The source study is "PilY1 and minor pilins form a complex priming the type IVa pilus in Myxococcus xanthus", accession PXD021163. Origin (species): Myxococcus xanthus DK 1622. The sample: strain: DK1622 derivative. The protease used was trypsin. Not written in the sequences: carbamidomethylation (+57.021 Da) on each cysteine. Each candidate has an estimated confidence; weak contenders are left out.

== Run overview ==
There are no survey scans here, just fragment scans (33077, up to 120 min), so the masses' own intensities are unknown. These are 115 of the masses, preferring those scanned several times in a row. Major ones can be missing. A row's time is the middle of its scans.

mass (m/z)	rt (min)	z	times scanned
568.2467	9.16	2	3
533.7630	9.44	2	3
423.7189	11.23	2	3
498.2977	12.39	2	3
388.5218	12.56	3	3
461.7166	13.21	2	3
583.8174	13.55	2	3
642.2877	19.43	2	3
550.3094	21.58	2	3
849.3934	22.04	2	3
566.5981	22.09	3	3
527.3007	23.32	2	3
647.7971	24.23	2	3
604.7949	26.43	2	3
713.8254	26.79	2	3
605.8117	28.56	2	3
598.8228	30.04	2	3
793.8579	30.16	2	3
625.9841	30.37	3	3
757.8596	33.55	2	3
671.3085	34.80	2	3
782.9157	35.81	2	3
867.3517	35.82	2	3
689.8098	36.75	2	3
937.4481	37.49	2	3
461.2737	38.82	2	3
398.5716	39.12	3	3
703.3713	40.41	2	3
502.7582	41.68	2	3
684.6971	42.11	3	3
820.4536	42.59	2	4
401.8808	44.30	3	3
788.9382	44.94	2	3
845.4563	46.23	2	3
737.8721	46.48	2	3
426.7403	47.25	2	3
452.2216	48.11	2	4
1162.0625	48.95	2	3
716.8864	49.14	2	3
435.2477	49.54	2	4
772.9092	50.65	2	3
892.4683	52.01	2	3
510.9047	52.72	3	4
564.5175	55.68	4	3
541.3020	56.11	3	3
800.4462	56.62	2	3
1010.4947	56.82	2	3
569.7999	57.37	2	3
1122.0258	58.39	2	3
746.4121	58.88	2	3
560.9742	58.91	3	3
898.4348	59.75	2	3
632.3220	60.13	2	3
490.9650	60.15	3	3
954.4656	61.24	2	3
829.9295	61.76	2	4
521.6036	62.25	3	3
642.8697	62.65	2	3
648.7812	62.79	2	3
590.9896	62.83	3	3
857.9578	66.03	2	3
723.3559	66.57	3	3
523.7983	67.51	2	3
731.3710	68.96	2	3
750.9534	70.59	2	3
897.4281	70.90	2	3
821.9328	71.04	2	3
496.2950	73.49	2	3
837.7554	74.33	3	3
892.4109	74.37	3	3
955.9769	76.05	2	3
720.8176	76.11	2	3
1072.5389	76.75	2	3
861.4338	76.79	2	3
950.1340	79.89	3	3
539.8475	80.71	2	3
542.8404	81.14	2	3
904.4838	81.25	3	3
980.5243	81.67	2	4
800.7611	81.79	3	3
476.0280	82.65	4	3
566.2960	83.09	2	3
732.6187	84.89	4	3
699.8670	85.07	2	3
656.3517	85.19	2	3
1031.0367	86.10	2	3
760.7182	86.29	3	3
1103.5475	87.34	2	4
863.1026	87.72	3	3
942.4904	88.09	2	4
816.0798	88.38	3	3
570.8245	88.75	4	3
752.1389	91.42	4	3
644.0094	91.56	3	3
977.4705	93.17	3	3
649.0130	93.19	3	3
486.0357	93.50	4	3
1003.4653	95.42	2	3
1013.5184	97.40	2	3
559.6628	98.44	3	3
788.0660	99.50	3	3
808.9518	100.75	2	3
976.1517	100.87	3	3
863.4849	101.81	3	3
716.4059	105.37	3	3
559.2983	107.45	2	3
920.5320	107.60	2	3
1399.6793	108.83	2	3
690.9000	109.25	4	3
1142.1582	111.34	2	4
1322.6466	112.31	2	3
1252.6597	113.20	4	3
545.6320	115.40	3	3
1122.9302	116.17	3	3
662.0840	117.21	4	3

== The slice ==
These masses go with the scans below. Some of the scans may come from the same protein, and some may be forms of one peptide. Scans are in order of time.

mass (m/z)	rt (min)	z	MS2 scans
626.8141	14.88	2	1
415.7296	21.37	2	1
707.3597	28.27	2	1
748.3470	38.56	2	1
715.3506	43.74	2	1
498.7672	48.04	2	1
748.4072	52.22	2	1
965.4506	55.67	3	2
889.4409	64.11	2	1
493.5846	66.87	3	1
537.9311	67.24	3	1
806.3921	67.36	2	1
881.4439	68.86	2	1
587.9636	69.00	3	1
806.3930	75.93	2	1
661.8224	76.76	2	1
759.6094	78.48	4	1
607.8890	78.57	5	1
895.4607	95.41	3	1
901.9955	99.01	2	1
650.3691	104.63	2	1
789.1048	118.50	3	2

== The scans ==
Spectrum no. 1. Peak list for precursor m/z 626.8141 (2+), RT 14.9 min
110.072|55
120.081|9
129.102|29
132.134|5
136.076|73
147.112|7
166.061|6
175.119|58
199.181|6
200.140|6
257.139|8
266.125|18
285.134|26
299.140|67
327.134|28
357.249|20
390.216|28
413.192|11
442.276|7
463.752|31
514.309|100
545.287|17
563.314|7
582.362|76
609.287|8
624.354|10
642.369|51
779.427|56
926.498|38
Best candidate: YYFHQPNKR
Match confidence: 0.99
Competing matches: none
Source protein: Beta-ketoacyl-acyl carrier protein synthase (MXAN_7353, Q1CVW2)
Ion assignments: 175.119 y1, 514.309 y4, 642.369 y5, 779.427 y6, 390.216 y6^2, 926.498 y7, 463.752 y7^2, 545.287 y8^2, 327.134 b2, 299.140 a2, 257.139 FH-CO internal, 266.125 HQ internal, 285.134 FH internal, 413.192 FHQ internal, 110.072 H immonium, 120.081 F immonium, 136.076 Y immonium

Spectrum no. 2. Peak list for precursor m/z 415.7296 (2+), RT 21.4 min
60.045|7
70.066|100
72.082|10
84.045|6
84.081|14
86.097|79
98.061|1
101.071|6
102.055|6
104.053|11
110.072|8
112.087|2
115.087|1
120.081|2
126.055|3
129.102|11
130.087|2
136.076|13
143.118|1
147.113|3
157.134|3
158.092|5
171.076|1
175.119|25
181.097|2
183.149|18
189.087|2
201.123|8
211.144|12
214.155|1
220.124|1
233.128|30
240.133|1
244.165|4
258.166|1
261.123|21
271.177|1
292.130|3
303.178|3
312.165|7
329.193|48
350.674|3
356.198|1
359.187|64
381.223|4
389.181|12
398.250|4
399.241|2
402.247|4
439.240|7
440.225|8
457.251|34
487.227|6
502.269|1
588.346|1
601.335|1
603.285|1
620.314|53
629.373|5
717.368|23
Best candidate: LPYQPGR
Match confidence: 0.99
Competing matches: none
Source protein: Beta-ketoacyl-acyl carrier protein synthase (MXAN_7353, Q1CVW2)
Ion assignments: 175.119 y1, 329.193 y3, 457.251 y4, 620.314 y5, 717.368 y6, 359.187 y6^2, 211.144 b2, 502.269 b4, 158.092 y1-NH3, 312.165 y3-NH3, 439.240 y4-H2O, 440.225 y4-NH3, 603.285 y5-NH3, 350.674 y6-NH3^2, 356.198 b3-H2O, 183.149 a2, 233.128 PY-CO internal, 261.123 PY internal, 292.130 YQ internal, 389.181 PYQ internal, 70.066 P immonium, 84.045 Q-NH3 immonium, 86.097 L/I immonium, 101.071 Q immonium, 112.087 R-NH3 immonium, 136.076 Y immonium

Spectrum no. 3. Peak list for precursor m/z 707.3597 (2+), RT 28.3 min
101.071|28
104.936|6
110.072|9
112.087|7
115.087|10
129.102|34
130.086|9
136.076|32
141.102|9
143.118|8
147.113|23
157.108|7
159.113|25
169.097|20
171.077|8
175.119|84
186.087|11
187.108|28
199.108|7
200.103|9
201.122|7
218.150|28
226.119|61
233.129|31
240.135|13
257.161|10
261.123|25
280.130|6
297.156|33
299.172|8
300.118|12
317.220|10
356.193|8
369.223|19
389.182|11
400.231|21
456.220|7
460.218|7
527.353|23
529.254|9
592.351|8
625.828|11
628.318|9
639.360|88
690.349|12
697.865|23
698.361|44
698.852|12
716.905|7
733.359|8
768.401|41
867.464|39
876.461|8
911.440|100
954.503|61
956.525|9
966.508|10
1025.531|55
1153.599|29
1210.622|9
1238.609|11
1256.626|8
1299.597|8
Best candidate: YPQASVEPAAPQR
Match confidence: 0.99
Competing matches: none
Source protein: CHASE2 domain protein (MXAN_4256, Q1D4J2)
Ion assignments: 175.119 y1, 400.231 y3, 639.360 y6, 768.401 y7, 867.464 y8, 954.503 y9, 1025.531 y10, 1153.599 y11, 625.828 y12^2, 261.123 b2, 389.182 b3, 460.218 b4, 157.108 y1-H2O, 628.318 b6-H2O, 233.129 a2, 698.361 precursor-H2O^2, 698.852 precursor-NH3^2, 141.102 PA-CO internal, 159.113 SV-CO internal, 169.097 PA internal, 187.108 SV internal, 200.103 QA internal, 226.119 PQ internal, 240.135 PAA internal, 297.156 PQA internal, 101.071 Q immonium, 112.087 R-NH3 immonium, 136.076 Y immonium

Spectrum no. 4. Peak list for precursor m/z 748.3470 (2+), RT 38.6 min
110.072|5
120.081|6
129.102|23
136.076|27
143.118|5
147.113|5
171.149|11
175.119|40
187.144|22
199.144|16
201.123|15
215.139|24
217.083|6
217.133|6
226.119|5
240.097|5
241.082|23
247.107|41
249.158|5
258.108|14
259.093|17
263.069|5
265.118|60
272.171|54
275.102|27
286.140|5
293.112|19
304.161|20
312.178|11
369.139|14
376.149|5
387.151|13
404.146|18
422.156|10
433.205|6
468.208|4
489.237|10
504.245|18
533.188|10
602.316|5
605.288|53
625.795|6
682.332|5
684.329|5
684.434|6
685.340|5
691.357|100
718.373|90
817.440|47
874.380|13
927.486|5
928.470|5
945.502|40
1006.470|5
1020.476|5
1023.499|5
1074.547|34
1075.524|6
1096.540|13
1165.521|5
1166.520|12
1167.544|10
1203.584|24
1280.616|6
Best candidate: EYEEQVLTAEER
Match confidence: 0.99
Competing matches: none
Source protein: DNA mismatch repair protein MutS (mutS, Q1D5J6)
Ion assignments: 175.119 y1, 304.161 y2, 433.205 y3, 504.245 y4, 605.288 y5, 718.373 y6, 817.440 y7, 945.502 y8, 1074.547 y9, 1203.584 y10, 293.112 b2, 422.156 b3, 927.486 y8-H2O, 928.470 y8-NH3, 275.102 b2-H2O, 404.146 b3-H2O, 533.188 b4-H2O, 874.380 b7-NH3, 265.118 a2, 187.144 LT-CO internal, 215.139 LT internal, 240.097 EQ-H2O internal, 241.082 EE-H2O internal, 258.108 EQ internal, 259.093 EE internal, 369.139 EEQ-H2O internal, 387.151 EEQ internal, 136.076 Y immonium

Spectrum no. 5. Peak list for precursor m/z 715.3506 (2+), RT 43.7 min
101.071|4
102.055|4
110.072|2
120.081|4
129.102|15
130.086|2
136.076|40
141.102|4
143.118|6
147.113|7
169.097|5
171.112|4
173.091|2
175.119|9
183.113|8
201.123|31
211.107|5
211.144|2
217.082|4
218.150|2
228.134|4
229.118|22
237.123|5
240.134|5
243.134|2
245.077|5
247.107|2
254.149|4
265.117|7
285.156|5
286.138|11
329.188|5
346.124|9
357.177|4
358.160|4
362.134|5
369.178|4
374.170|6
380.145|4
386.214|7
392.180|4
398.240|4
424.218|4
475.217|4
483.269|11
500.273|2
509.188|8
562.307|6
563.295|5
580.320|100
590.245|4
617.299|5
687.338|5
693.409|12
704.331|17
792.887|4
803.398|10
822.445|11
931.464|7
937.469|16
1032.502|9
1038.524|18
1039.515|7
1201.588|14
Best candidate: EVYTDELPPGPGR
Match confidence: 0.99
Competing matches: none
Source protein: Beta-ketoacyl-acyl carrier protein synthase (MXAN_7353, Q1CVW2)
Ion assignments: 175.119 y1, 329.188 y3, 386.214 y4, 483.269 y5, 580.320 y6, 693.409 y7, 822.445 y8, 937.469 y9, 1038.524 y10, 1201.588 y11, 229.118 b2, 392.180 b3, 563.295 y6-NH3, 211.107 b2-H2O, 374.170 b3-H2O, 475.217 b4-H2O, 590.245 b5-H2O, 102.055 a1, 201.123 a2, 211.144 LP internal, 217.082 TD internal, 237.123 YT-CO internal, 243.134 EL internal, 245.077 DE internal, 247.107 YT-H2O internal, 265.117 YT internal, 346.124 TDE internal, 358.160 DEL internal, 362.134 YTD-H2O internal, 380.145 YTD internal, 509.188 YTDE internal, 136.076 Y immonium

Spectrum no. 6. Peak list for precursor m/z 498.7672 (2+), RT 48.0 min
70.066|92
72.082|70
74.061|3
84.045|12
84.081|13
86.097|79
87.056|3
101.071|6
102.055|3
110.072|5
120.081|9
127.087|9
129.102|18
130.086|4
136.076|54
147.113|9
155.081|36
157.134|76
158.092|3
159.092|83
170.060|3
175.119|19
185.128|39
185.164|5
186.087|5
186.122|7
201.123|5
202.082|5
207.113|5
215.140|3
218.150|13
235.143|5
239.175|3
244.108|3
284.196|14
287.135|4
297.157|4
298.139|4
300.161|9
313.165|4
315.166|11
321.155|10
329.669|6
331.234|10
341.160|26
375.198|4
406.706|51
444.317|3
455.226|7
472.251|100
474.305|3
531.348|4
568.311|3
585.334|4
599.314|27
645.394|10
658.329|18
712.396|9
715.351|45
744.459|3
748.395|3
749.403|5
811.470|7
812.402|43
Best candidate: AIPGWPAER
Match confidence: 0.99
Competing matches: none
Source protein: Beta-ketoacyl-acyl carrier protein synthase (MXAN_7353, Q1CVW2)
Ion assignments: 175.119 y1, 375.198 y3, 472.251 y4, 658.329 y5, 329.669 y5^2, 715.351 y6, 812.402 y7, 406.706 y7^2, 185.128 b2, 158.092 y1-NH3, 287.135 y2-NH3, 455.226 y4-NH3, 321.155 y5-NH3^2, 157.134 a2, 127.087 PG-CO internal, 155.081 PG internal, 244.108 GW internal, 298.139 PAE internal, 341.160 PGW internal, 70.066 P immonium, 84.045 E-H2O immonium, 86.097 L/I immonium, 102.055 E immonium, 159.092 W immonium
Another precursor seems to contribute: GKITGQYVNSILAK (3+, m/z 497.96): 147.113 y1, 186.122 b2, 218.150 y2, 331.234 y3, 444.317 y4, 531.348 y5, 585.334 b6, 645.394 y6, 744.459 y7, 748.395 b7

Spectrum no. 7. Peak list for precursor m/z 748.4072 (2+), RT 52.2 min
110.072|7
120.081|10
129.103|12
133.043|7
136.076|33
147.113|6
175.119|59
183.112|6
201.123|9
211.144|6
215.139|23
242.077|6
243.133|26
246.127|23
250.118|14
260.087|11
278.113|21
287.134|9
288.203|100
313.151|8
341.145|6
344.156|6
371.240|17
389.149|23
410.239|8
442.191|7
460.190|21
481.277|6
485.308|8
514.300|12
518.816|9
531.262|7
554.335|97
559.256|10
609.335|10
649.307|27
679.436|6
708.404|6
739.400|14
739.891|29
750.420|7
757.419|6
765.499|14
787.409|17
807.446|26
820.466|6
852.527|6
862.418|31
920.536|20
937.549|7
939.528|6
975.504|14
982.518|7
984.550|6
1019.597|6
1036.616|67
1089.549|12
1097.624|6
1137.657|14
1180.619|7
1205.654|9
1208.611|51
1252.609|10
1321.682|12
Best candidate: CLDAVLGPRPELR
Match confidence: 0.99
Competing matches: none
Source protein: Beta-ketoacyl-acyl carrier protein synthase (MXAN_7353, Q1CVW2)
Ion assignments: 175.119 y1, 288.203 y2, 514.300 y4, 937.549 y8, 1036.616 y9, 518.816 y9^2, 554.335 y10^2, 389.149 b3, 460.190 b4, 559.256 b5, 982.518 b9, 1208.611 b11, 1321.682 b12, 750.420 y6-NH3, 807.446 y7-NH3, 920.536 y8-NH3, 1019.597 y9-NH3, 1205.654 y11-NH3, 133.043 a1, 246.127 a2, 531.262 a5, 1180.619 a11, 739.400 precursor-H2O^2, 739.891 precursor-NH3^2
Another precursor seems to contribute: LEYNLNVSQQMR (2+, m/z 747.87): 243.133 b2, 649.307 y5, 862.418 y7, 975.504 y8, 1089.549 y9, 1252.609 y10

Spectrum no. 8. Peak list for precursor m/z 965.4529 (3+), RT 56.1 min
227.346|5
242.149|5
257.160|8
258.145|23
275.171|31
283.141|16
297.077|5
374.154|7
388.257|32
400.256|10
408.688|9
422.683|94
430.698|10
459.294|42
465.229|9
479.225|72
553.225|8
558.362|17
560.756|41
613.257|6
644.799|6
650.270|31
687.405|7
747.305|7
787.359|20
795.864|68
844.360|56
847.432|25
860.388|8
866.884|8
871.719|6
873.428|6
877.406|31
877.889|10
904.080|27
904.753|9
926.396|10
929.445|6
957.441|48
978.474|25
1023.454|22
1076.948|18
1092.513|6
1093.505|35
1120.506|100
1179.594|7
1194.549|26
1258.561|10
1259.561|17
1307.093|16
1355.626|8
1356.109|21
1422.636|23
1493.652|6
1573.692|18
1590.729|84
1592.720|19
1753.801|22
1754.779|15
Best candidate: AIPPPENDGHIYPANNTDMCEVALQK
Match confidence: 0.99
Competing matches: none
Source protein: Beta-ketoacyl-acyl carrier protein synthase (MXAN_7353, Q1CVW2)
Ion assignments: 275.171 y2, 388.257 y3, 459.294 y4, 558.362 y5, 687.405 y6, 847.432 y7, 978.474 y8, 1093.505 y9, 1194.549 y10, 1422.636 y12, 1590.729 y14, 795.864 y14^2, 1753.801 y15, 877.406 y15^2, 1258.561 y22^2, 1307.093 y23^2, 1355.626 y24^2, 904.080 y24^3, 257.160 y2-H2O, 258.145 y2-NH3, 1573.692 y14-NH3, 787.359 y14-NH3^2, 242.149 LQ internal, 283.141 PAN internal, 553.225 PPEND internal, 613.257 PANNTD internal

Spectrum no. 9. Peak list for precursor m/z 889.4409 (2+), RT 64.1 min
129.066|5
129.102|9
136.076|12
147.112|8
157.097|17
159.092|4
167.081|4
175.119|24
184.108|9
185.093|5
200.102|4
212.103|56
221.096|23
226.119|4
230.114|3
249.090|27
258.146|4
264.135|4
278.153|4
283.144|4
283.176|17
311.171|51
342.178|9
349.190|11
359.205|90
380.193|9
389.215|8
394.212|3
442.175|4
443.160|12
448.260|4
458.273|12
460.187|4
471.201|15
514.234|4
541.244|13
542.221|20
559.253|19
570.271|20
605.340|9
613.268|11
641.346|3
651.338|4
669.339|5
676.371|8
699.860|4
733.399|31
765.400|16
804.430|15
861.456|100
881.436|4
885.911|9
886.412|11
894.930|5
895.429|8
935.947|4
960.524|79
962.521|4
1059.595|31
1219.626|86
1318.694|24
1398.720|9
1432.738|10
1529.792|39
Best candidate: M(+15.99)TPNVCVVGAGAFVPSR
Match confidence: 0.99
Competing matches: none
Source protein: Beta-ketoacyl-acyl carrier protein synthase (MXAN_7353, Q1CVW2)
Ion assignments: 175.119 y1, 359.205 y3, 458.273 y4, 605.340 y5, 676.371 y6, 733.399 y7, 804.430 y8, 861.456 y9, 960.524 y10, 1059.595 y11, 1219.626 y12, 1318.694 y13, 1432.738 y14, 1529.792 y15, 765.400 y15^2, 249.090 b2, 460.187 b4, 559.253 b5, 342.178 y3-NH3, 394.212 y8-NH3^2, 651.338 y13-NH3^2, 185.093 b2-CH4SO, 442.175 b4-H2O, 443.160 b4-NH3, 541.244 b5-H2O, 542.221 b5-NH3, 221.096 a2, 129.066 GA internal, 129.102 VG-CO internal, 157.097 VG internal, 184.108 PN-CO internal, 200.102 AGA internal, 212.103 PN internal, 311.171 PNV internal, 471.201 PNVC internal, 570.271 PNVCV internal, 669.339 PNVCVV internal

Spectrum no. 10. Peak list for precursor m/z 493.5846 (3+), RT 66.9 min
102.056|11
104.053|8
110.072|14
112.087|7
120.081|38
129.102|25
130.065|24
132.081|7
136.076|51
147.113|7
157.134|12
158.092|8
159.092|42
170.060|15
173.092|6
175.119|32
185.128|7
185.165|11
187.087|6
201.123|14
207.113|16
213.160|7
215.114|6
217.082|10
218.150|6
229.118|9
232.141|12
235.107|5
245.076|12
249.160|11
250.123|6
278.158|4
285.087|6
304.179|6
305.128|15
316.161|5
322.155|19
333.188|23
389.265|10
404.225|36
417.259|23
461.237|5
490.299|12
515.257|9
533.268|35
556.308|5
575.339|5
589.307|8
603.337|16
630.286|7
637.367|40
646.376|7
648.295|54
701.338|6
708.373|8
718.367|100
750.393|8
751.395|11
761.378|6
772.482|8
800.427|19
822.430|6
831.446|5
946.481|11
Best candidate: RFLWDIDEATGR
Match confidence: 0.99
Competing matches: none
Source protein: Beta-ketoacyl-acyl carrier protein synthase (MXAN_7353, Q1CVW2)
Ion assignments: 175.119 y1, 232.141 y2, 333.188 y3, 404.225 y4, 533.268 y5, 648.295 y6, 761.378 y7, 304.179 b2, 417.259 b3, 603.337 b4, 718.367 b5, 831.446 b6, 946.481 b7, 158.092 y1-NH3, 215.114 y2-NH3, 316.161 y3-NH3, 515.257 y5-H2O, 630.286 y6-H2O, 701.338 b5-NH3, 389.265 a3, 173.092 AT internal, 201.123 DI-CO internal, 217.082 DE-CO internal, 229.118 DI internal, 245.076 DE internal, 102.056 E immonium, 112.087 R-NH3 immonium, 120.081 F immonium, 159.092 W immonium

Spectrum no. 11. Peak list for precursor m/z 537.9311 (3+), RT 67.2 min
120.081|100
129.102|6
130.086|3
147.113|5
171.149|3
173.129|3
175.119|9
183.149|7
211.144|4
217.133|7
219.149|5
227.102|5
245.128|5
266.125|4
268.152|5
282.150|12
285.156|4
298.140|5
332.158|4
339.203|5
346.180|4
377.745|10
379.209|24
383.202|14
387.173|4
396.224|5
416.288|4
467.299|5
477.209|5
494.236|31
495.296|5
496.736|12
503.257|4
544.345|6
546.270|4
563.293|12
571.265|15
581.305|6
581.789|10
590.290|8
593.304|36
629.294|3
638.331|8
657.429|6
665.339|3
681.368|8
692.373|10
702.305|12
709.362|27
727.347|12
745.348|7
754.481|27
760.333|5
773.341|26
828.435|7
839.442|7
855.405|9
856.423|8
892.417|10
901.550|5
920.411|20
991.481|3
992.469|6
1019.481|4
Best candidate: MRPADMAFVVDGFR
Match confidence: 0.99
Competing matches: none
Source protein: Beta-ketoacyl-acyl carrier protein synthase (MXAN_7353, Q1CVW2)
Ion assignments: 175.119 y1, 379.209 y3, 494.236 y4, 593.304 y5, 692.373 y6, 839.442 y7, 571.265 b5, 702.305 b6, 773.341 b7, 387.173 b7^2, 920.411 b8, 1019.481 b9, 477.209 y4-NH3, 745.348 a7, 892.417 a8, 991.481 a9, 120.081 F immonium

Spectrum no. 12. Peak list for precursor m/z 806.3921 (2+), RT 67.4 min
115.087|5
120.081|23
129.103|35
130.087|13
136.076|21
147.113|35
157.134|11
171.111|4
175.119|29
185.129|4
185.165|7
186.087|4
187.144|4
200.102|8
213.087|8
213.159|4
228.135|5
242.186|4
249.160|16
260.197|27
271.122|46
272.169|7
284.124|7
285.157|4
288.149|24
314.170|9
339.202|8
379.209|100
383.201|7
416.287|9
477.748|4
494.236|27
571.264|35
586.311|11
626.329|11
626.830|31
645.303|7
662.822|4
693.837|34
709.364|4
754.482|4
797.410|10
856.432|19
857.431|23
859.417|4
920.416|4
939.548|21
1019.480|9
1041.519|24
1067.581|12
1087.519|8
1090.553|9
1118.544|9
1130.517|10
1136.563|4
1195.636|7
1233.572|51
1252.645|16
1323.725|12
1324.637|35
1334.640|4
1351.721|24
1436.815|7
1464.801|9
Same neutral mass as scan 11, at another charge and at about the same time. Shared peaks include scan 11's b5, b8, b9, y1, y3 and y4.
Best candidate: MRPADMAFVVDGFR
Match confidence: 0.99
Competing matches: none
Source protein: Beta-ketoacyl-acyl carrier protein synthase (MXAN_7353, Q1CVW2)
Ion assignments: 175.119 y1, 379.209 y3, 494.236 y4, 1041.519 y9, 1324.637 y12, 662.822 y12^2, 288.149 b2, 571.264 b5, 920.416 b8, 1019.480 b9, 1118.544 b10, 1233.572 b11, 271.122 b2-NH3, 1090.553 a10, 284.124 PAD internal, 120.081 F immonium
Another precursor seems to contribute: VDVVIVETGDPQWR (2+, m/z 806.92): 314.170 b3, 586.311 y4, 1087.519 y9, 1252.645 b12

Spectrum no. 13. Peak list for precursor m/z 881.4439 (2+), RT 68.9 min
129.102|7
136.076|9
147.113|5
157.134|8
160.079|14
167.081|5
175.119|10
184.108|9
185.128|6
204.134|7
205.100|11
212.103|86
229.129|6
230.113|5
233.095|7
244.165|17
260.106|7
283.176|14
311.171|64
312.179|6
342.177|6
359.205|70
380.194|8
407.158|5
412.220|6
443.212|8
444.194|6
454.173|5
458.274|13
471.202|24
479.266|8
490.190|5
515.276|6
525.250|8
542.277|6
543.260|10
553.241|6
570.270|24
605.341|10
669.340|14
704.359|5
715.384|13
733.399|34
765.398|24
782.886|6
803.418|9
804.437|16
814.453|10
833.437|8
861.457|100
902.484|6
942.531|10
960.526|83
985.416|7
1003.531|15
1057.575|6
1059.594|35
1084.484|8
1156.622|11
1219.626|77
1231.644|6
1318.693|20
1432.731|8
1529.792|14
Relative to scan 9, this peptide measures about 15.99 Da lighter. Shared peaks include scan 9's y9, y10, y11, y12, y13, y14, y15 and y15^2. Shifted by that mass: scan 9's b2 to 233.095, b4 to 444.194, b5 to 543.260.
Best candidate: MTPNVCVVGAGAFVPSR
Match confidence: 0.99
Competing matches: none
Source protein: Beta-ketoacyl-acyl carrier protein synthase (MXAN_7353, Q1CVW2)
Ion assignments: 175.119 y1, 359.205 y3, 458.274 y4, 605.341 y5, 733.399 y7, 804.437 y8, 861.457 y9, 960.526 y10, 1059.594 y11, 1219.626 y12, 1318.693 y13, 1432.731 y14, 1529.792 y15, 765.398 y15^2, 233.095 b2, 444.194 b4, 543.260 b5, 342.177 y3-NH3, 715.384 y7-H2O, 525.250 b5-H2O, 205.100 a2, 184.108 PN-CO internal, 212.103 PN internal, 260.106 VC internal, 311.171 PNV internal, 412.220 TPNV internal, 471.202 PNVC internal, 570.270 PNVCV internal, 669.340 PNVCVV internal
Another precursor seems to contribute: MPGHYGVDQVTTQNLTVVDVDVEK (3+, m/z 882.10): 147.113 y1, 803.418 y7, 902.484 y8, 985.416 b9, 1003.531 y9, 1084.484 b10

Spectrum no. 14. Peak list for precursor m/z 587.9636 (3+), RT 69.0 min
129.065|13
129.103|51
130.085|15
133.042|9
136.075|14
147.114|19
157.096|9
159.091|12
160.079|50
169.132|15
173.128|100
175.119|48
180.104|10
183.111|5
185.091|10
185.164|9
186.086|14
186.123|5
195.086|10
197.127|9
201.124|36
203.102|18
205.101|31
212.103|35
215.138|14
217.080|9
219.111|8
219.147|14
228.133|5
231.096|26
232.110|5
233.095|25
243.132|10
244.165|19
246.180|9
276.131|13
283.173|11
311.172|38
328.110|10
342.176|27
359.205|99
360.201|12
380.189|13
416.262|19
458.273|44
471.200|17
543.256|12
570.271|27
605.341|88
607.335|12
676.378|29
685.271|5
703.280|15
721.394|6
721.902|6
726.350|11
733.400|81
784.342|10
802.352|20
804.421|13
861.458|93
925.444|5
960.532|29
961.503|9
The same neutral mass as scan 13, at another charge and at about the same time. Recurring here: that scan's b5, y1, y3, y4, y5, y7, y9 and y10.
Best candidate: MTPNVCVVGAGAFVPSR
Match confidence: 0.99
Competing matches: none
Source protein: Beta-ketoacyl-acyl carrier protein synthase (MXAN_7353, Q1CVW2)
Ion assignments: 175.119 y1, 359.205 y3, 180.104 y3^2, 458.273 y4, 605.341 y5, 676.378 y6, 733.400 y7, 861.458 y9, 960.532 y10, 233.095 b2, 543.256 b5, 703.280 b6, 802.352 b7, 342.176 y3-NH3, 685.271 b6-H2O, 784.342 b7-H2O, 205.101 a2, 129.065 GA internal, 129.103 VG-CO internal, 157.096 VG internal, 169.132 VP-CO internal, 185.091 PS internal, 186.086 GAG internal, 197.127 VP internal, 212.103 PN internal, 219.111 AF internal, 228.133 VGA internal, 311.172 PNV internal, 471.200 PNVC internal, 570.271 PNVCV internal, 133.042 C(cam) immonium

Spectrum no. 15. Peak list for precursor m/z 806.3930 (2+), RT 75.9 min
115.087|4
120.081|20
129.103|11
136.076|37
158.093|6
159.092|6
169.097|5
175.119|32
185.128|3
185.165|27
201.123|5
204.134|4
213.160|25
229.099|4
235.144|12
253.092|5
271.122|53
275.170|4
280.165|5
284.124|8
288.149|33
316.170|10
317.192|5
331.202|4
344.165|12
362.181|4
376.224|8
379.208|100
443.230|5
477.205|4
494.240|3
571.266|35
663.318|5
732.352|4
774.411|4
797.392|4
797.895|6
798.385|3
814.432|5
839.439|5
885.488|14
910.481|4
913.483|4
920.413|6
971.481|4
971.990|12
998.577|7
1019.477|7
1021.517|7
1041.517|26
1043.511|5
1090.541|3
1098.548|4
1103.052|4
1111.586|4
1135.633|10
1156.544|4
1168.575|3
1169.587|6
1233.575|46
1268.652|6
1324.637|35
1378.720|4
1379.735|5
Same neutral mass as scan 11, at another charge, but 9 min later. Shared peaks include scan 11's b5, b8, b9, y1, y3, y4 and y7.
Best candidate: MRPADMAFVVDGFR
Match confidence: 0.99
Competing matches: none
Source protein: Beta-ketoacyl-acyl carrier protein synthase (MXAN_7353, Q1CVW2)
Ion assignments: 175.119 y1, 379.208 y3, 494.240 y4, 839.439 y7, 910.481 y8, 1041.517 y9, 1156.544 y10, 1324.637 y12, 288.149 b2, 571.266 b5, 920.413 b8, 1019.477 b9, 1233.575 b11, 158.093 y1-NH3, 362.181 y3-NH3, 477.205 y4-NH3, 732.352 y13-NH3^2, 271.122 b2-NH3, 797.392 precursor-H2O^2, 169.097 PA internal, 284.124 PAD internal, 120.081 F immonium, 797.895 precursor-H2O^2 M+1

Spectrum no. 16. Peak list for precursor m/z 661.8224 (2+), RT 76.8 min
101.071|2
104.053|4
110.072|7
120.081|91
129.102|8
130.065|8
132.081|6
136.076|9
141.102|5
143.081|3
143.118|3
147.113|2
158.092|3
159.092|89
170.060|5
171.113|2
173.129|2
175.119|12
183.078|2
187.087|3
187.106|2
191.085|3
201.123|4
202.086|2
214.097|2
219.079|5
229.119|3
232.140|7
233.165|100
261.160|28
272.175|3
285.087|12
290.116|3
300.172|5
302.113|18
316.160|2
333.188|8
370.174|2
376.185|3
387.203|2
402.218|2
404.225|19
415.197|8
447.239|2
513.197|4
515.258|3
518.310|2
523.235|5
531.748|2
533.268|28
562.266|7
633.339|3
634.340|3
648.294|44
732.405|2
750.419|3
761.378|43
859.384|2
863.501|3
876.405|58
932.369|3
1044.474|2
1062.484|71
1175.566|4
Compared with scan 10, the neutral mass is about 156.10 Da lighter. Recurring here: that scan's y1, y2, y3, y4, y5, y6 and y7. Shifted by that mass: scan 10's b3 to 261.160 (b2 here), b4 to 447.239 (b3 here), b5 to 562.266 (b4 here).
Best candidate: FLWDIDEATGR
Match confidence: 0.99
Competing matches: none
Source protein: Beta-ketoacyl-acyl carrier protein synthase (MXAN_7353, Q1CVW2)
Ion assignments: 175.119 y1, 232.140 y2, 333.188 y3, 404.225 y4, 533.268 y5, 648.294 y6, 761.378 y7, 876.405 y8, 1062.484 y9, 531.748 y9^2, 1175.566 y10, 261.160 b2, 447.239 b3, 562.266 b4, 158.092 y1-NH3, 316.160 y3-NH3, 387.203 y4-NH3, 515.258 y5-H2O, 859.384 y8-NH3, 1044.474 y9-H2O, 523.235 y9-NH3^2, 233.165 a2, 201.123 DI-CO internal, 229.119 DI internal, 272.175 LW-CO internal, 300.172 LW internal, 302.113 WD internal, 415.197 LWD internal, 120.081 F immonium, 159.092 W immonium

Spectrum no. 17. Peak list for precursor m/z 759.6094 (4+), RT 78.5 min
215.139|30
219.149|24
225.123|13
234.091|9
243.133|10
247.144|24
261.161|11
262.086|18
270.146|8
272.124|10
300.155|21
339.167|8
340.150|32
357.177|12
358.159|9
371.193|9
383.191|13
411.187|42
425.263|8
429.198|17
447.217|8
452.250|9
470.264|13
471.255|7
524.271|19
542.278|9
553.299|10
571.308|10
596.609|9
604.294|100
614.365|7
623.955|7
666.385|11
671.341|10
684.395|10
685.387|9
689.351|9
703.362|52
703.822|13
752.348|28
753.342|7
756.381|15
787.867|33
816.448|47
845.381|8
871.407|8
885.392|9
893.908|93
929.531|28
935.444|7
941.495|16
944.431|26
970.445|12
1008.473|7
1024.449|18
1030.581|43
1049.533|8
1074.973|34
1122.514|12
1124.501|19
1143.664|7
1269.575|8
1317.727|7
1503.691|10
Best candidate: ELDALFVVTCTPDAPHFNHDAMELHR
Match confidence: 0.99
Competing matches: none
Source protein: Beta-ketoacyl-acyl carrier protein synthase (MXAN_7353, Q1CVW2)
Ion assignments: 425.263 y3, 756.381 y6, 871.407 y7, 1008.473 y8, 1122.514 y9, 1269.575 y10, 703.822 y11^2, 1503.691 y12, 752.348 y12^2, 787.867 y13^2, 845.381 y14^2, 893.908 y15^2, 944.431 y16^2, 1024.449 y17^2, 1074.973 y18^2, 1124.501 y19^2, 243.133 b2, 358.159 b3, 429.198 b4, 542.278 b5, 689.351 b6, 885.392 y15-NH3^2, 225.123 b2-H2O, 340.150 b3-H2O, 411.187 b4-H2O, 524.271 b5-H2O, 671.341 b6-H2O, 215.139 a2, 219.149 FV-CO internal, 234.091 TC-CO internal, 247.144 FV internal, 261.161 LF internal, 262.086 TC internal, 300.155 LDA internal
Another precursor seems to contribute: SLSSLTLLVPSDASK (2+, m/z 759.42): 604.294 y6, 703.362 y7, 816.448 y8, 929.531 y9, 1030.581 y10, 1143.664 y11, 1317.727 y13

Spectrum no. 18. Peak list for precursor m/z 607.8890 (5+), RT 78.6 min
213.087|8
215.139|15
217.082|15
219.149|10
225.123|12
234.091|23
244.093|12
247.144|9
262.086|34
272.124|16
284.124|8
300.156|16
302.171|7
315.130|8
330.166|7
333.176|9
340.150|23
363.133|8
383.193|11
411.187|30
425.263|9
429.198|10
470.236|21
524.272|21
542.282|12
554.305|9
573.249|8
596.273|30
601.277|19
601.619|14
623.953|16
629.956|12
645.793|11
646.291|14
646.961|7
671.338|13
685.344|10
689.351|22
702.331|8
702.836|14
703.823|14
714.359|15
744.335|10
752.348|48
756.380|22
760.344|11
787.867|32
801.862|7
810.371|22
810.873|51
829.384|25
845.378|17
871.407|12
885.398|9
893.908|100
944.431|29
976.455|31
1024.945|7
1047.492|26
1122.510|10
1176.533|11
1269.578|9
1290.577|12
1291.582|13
The same neutral mass as scan 17, in a different charge state and at about the same time. Recurring here: scan 17's y9, y10, y11^2, y12^2, y13^2, y14^2, y15^2 and y16^2.
Best candidate: ELDALFVVTCTPDAPHFNHDAMELHR
Match confidence: 0.99
Competing matches: none
Source protein: Beta-ketoacyl-acyl carrier protein synthase (MXAN_7353, Q1CVW2)
Ion assignments: 425.263 y3, 554.305 y4, 685.344 y5, 756.380 y6, 871.407 y7, 1122.510 y9, 1269.578 y10, 703.823 y11^2, 752.348 y12^2, 787.867 y13^2, 845.378 y14^2, 893.908 y15^2, 596.273 y15^3, 944.431 y16^2, 629.956 y16^3, 429.198 b4, 542.282 b5, 689.351 b6, 885.398 y15-NH3^2, 225.123 b2-H2O, 340.150 b3-H2O, 411.187 b4-H2O, 524.272 b5-H2O, 671.338 b6-H2O, 215.139 a2, 330.166 a3, 213.087 PD internal, 219.149 FV-CO internal, 234.091 TC-CO internal, 247.144 FV internal, 262.086 TC internal, 284.124 PDA internal, 300.156 LDA internal, 363.133 TCT internal
Another precursor seems to contribute: SLTDINEAFDLMHEGK (3+, m/z 607.29): 302.171 b3, 333.176 y3, 470.236 y4, 601.277 y5, 714.359 y6, 829.384 y7, 976.455 y8, 1047.492 y9, 1176.533 y10, 1290.577 y11

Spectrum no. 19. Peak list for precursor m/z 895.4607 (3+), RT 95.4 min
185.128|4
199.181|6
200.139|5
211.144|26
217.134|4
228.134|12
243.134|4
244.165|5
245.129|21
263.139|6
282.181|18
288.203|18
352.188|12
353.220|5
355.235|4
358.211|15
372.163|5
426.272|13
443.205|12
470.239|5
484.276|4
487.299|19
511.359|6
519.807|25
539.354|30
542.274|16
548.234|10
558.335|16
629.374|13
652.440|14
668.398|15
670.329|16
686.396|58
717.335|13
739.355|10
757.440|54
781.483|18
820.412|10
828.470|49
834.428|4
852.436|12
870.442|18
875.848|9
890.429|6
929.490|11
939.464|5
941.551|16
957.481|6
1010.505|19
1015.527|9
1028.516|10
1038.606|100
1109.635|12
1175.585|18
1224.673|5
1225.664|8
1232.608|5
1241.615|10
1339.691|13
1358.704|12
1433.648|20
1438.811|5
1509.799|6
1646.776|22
Best candidate: SHFAVQSLSAFGLDDAPLAAGAAGAALR
Match confidence: 0.99
Competing matches: none
Source protein: DNA mismatch repair protein MutS (mutS, Q1D5J6)
Ion assignments: 288.203 y2, 487.299 y5, 558.335 y6, 629.374 y7, 686.396 y8, 757.440 y9, 828.470 y10, 941.551 y11, 1038.606 y12, 519.807 y12^2, 1109.635 y13, 1224.673 y14, 1339.691 y15, 1509.799 y17, 372.163 b3, 443.205 b4, 542.274 b5, 670.329 b6, 870.442 b8, 957.481 b9, 1028.516 b10, 1175.585 b11, 1232.608 b12, 1646.776 b16, 739.355 b7-H2O, 852.436 b8-H2O, 939.464 b9-H2O, 470.239 b9-H2O^2, 1010.505 b10-H2O, 929.490 a9, 185.128 LA internal, 200.139 VQ-CO internal, 211.144 PL internal, 228.134 VQ internal, 282.181 APL internal, 353.220 APLA internal

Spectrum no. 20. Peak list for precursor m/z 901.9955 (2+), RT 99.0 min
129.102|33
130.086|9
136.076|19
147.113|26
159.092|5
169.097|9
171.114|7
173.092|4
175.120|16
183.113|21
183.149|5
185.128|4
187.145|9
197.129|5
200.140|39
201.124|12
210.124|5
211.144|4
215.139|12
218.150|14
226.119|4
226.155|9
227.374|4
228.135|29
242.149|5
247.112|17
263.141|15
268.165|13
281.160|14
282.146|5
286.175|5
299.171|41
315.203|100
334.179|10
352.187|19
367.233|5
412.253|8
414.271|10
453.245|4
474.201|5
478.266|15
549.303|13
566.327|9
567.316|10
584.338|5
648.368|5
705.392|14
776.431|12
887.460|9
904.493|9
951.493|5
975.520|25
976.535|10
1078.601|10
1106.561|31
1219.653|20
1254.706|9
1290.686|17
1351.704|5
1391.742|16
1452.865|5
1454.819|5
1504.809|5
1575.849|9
Best candidate: QVALTALMAQAGSFVPAK
Match confidence: 0.99
Competing matches: none
Source protein: DNA mismatch repair protein MutS (mutS, Q1D5J6)
Ion assignments: 147.113 y1, 218.150 y2, 315.203 y3, 414.271 y4, 648.368 y6, 705.392 y7, 776.431 y8, 904.493 y9, 975.520 y10, 1106.561 y11, 1219.653 y12, 1290.686 y13, 1391.742 y14, 1504.809 y15, 1575.849 y16, 228.135 b2, 299.171 b3, 412.253 b4, 584.338 b6, 129.102 y1-H2O, 130.086 y1-NH3, 201.124 y2-NH3, 887.460 y9-NH3, 210.124 b2-H2O, 281.160 b3-H2O, 282.146 b3-NH3, 566.327 b6-H2O, 567.316 b6-NH3, 200.140 a2, 169.097 PA internal, 171.114 VA internal, 173.092 TA internal, 185.128 AL internal, 187.145 LT-CO internal, 197.129 VP internal, 215.139 LT internal, 268.165 VPA internal, 286.175 ALT internal

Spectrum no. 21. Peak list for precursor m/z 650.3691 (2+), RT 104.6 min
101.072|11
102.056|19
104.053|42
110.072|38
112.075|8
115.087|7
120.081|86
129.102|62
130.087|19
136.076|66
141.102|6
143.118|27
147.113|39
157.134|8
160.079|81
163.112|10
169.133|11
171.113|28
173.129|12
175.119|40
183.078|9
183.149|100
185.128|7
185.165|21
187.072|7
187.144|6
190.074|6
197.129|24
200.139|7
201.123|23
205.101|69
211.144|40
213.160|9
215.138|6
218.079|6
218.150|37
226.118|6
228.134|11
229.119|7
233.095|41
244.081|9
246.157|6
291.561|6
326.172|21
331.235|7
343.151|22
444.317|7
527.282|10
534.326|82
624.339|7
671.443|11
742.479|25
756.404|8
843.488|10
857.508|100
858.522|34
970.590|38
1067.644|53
Best candidate: MTPLDALNLLAK
Match confidence: 0.99
Competing matches: none
Source protein: DNA mismatch repair protein MutS (mutS, Q1D5J6)
Ion assignments: 147.113 y1, 218.150 y2, 331.235 y3, 444.317 y4, 671.443 y6, 742.479 y7, 857.508 y8, 970.590 y9, 1067.644 y10, 534.326 y10^2, 233.095 b2, 129.102 y1-H2O, 130.087 y1-NH3, 200.139 y2-H2O, 201.123 y2-NH3, 205.101 a2, 326.172 PLD internal, 104.053 M immonium

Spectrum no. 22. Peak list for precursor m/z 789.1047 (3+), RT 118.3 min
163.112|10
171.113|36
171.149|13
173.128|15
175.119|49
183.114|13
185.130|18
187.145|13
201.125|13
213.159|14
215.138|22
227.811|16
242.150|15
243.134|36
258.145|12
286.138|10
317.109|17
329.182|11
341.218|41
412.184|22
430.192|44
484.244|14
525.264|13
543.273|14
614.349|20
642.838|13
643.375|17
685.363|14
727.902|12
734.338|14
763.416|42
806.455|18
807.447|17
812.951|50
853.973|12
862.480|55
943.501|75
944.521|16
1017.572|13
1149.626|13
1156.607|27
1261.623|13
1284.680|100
Best candidate: LGSGDLVVVAAVGANVHYGAQLVR
Match confidence: 0.99
Competing matches: none
Source protein: Beta-ketoacyl-acyl carrier protein synthase (MXAN_7353, Q1CVW2)
Ion assignments: 175.119 y1, 806.455 y7, 943.501 y8, 1156.607 y10, 1284.680 y12, 642.838 y12^2, 727.902 y14^2, 763.416 y15^2, 812.951 y16^2, 862.480 y17^2, 171.113 b2, 258.145 b3, 430.192 b5, 543.273 b6, 853.973 y17-NH3^2, 1017.572 y20-NH3^2, 412.184 b5-H2O, 525.264 b6-H2O, 213.159 LV internal, 242.150 QL internal, 286.138 GDL internal, 317.109 GSGD internal, 341.218 QLV internal

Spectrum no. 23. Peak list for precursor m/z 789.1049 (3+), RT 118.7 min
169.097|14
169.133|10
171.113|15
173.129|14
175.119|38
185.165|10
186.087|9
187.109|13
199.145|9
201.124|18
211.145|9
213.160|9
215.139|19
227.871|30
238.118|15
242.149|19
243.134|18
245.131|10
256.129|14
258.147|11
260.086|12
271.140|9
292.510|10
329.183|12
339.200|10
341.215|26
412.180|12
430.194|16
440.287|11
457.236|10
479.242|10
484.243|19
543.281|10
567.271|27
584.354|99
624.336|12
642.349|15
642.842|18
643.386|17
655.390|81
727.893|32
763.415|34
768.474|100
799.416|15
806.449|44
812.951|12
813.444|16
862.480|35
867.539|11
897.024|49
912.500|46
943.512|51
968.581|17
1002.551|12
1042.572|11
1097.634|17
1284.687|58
The same precursor as scan 22 and at about the same time. Recurring here: that scan's y7, y8, y12, y12^2, y14^2, y15^2, y16^2 and y17^2.
Best candidate: LGSGDLVVVAAVGANVHYGAQLVR
Match confidence: 0.99
Competing matches: none
Source protein: Beta-ketoacyl-acyl carrier protein synthase (MXAN_7353, Q1CVW2)
Ion assignments: 175.119 y1, 643.386 y6, 806.449 y7, 943.512 y8, 1042.572 y9, 1284.687 y12, 642.842 y12^2, 727.893 y14^2, 763.415 y15^2, 812.951 y16^2, 862.480 y17^2, 171.113 b2, 258.147 b3, 430.194 b5, 543.281 b6, 642.349 b7, 412.180 b5-H2O, 624.336 b7-H2O, 242.149 VAA internal, 260.086 SGD internal, 341.215 QLV internal

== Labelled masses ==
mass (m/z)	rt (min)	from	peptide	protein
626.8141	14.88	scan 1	YYFHQPNKR	Beta-ketoacyl-acyl carrier protein synthase (Q1CVW2)
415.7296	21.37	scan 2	LPYQPGR	Beta-ketoacyl-acyl carrier protein synthase (Q1CVW2)
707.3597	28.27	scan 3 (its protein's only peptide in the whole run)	YPQASVEPAAPQR	CHASE2 domain protein (Q1D4J2) (rests on one peptide)
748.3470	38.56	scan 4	EYEEQVLTAEER	mutS
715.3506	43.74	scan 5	EVYTDELPPGPGR	Beta-ketoacyl-acyl carrier protein synthase (Q1CVW2)
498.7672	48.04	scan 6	AIPGWPAER	Beta-ketoacyl-acyl carrier protein synthase (Q1CVW2)
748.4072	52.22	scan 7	CLDAVLGPRPELR	Beta-ketoacyl-acyl carrier protein synthase (Q1CVW2)
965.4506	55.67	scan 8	AIPPPENDGHIYPANNTDMCEVALQK	Beta-ketoacyl-acyl carrier protein synthase (Q1CVW2)
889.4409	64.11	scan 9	M(+15.99)TPNVCVVGAGAFVPSR	Beta-ketoacyl-acyl carrier protein synthase (Q1CVW2)
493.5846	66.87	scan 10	RFLWDIDEATGR	Beta-ketoacyl-acyl carrier protein synthase (Q1CVW2)
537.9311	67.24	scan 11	MRPADMAFVVDGFR	Beta-ketoacyl-acyl carrier protein synthase (Q1CVW2)
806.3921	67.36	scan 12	MRPADMAFVVDGFR	Beta-ketoacyl-acyl carrier protein synthase (Q1CVW2)
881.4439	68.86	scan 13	MTPNVCVVGAGAFVPSR	Beta-ketoacyl-acyl carrier protein synthase (Q1CVW2)
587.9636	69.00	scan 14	MTPNVCVVGAGAFVPSR	Beta-ketoacyl-acyl carrier protein synthase (Q1CVW2)
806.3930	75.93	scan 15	MRPADMAFVVDGFR	Beta-ketoacyl-acyl carrier protein synthase (Q1CVW2)
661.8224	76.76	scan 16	FLWDIDEATGR	Beta-ketoacyl-acyl carrier protein synthase (Q1CVW2)
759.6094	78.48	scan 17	ELDALFVVTCTPDAPHFNHDAMELHR	Beta-ketoacyl-acyl carrier protein synthase (Q1CVW2)
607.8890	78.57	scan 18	ELDALFVVTCTPDAPHFNHDAMELHR	Beta-ketoacyl-acyl carrier protein synthase (Q1CVW2)
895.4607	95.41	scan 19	SHFAVQSLSAFGLDDAPLAAGAAGAALR	mutS
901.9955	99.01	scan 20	QVALTALMAQAGSFVPAK	mutS
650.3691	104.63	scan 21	MTPLDALNLLAK	mutS
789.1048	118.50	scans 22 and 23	LGSGDLVVVAAVGANVHYGAQLVR	Beta-ketoacyl-acyl carrier protein synthase (Q1CVW2)

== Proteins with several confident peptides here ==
- Scans 1, 2, 5, 6, 7, 8, 9, 10, 11, 12, 13, 14, 15, 16, 17, 18, 22 and 23: 12 peptides of Beta-ketoacyl-acyl carrier protein synthase (MXAN_7353, Q1CVW2). These scans cover residues 1-17, 27-35, 46-83, 94-119, 173-185, 242-262, 274-286, 292-300 and 346-369 of its 370 residues.
- Scans 4, 19, 20 and 21: 4 peptides of DNA mismatch repair protein MutS (mutS, Q1D5J6). These scans cover residues 224-251, 521-532, 643-660 and 876-887 of its 893 residues.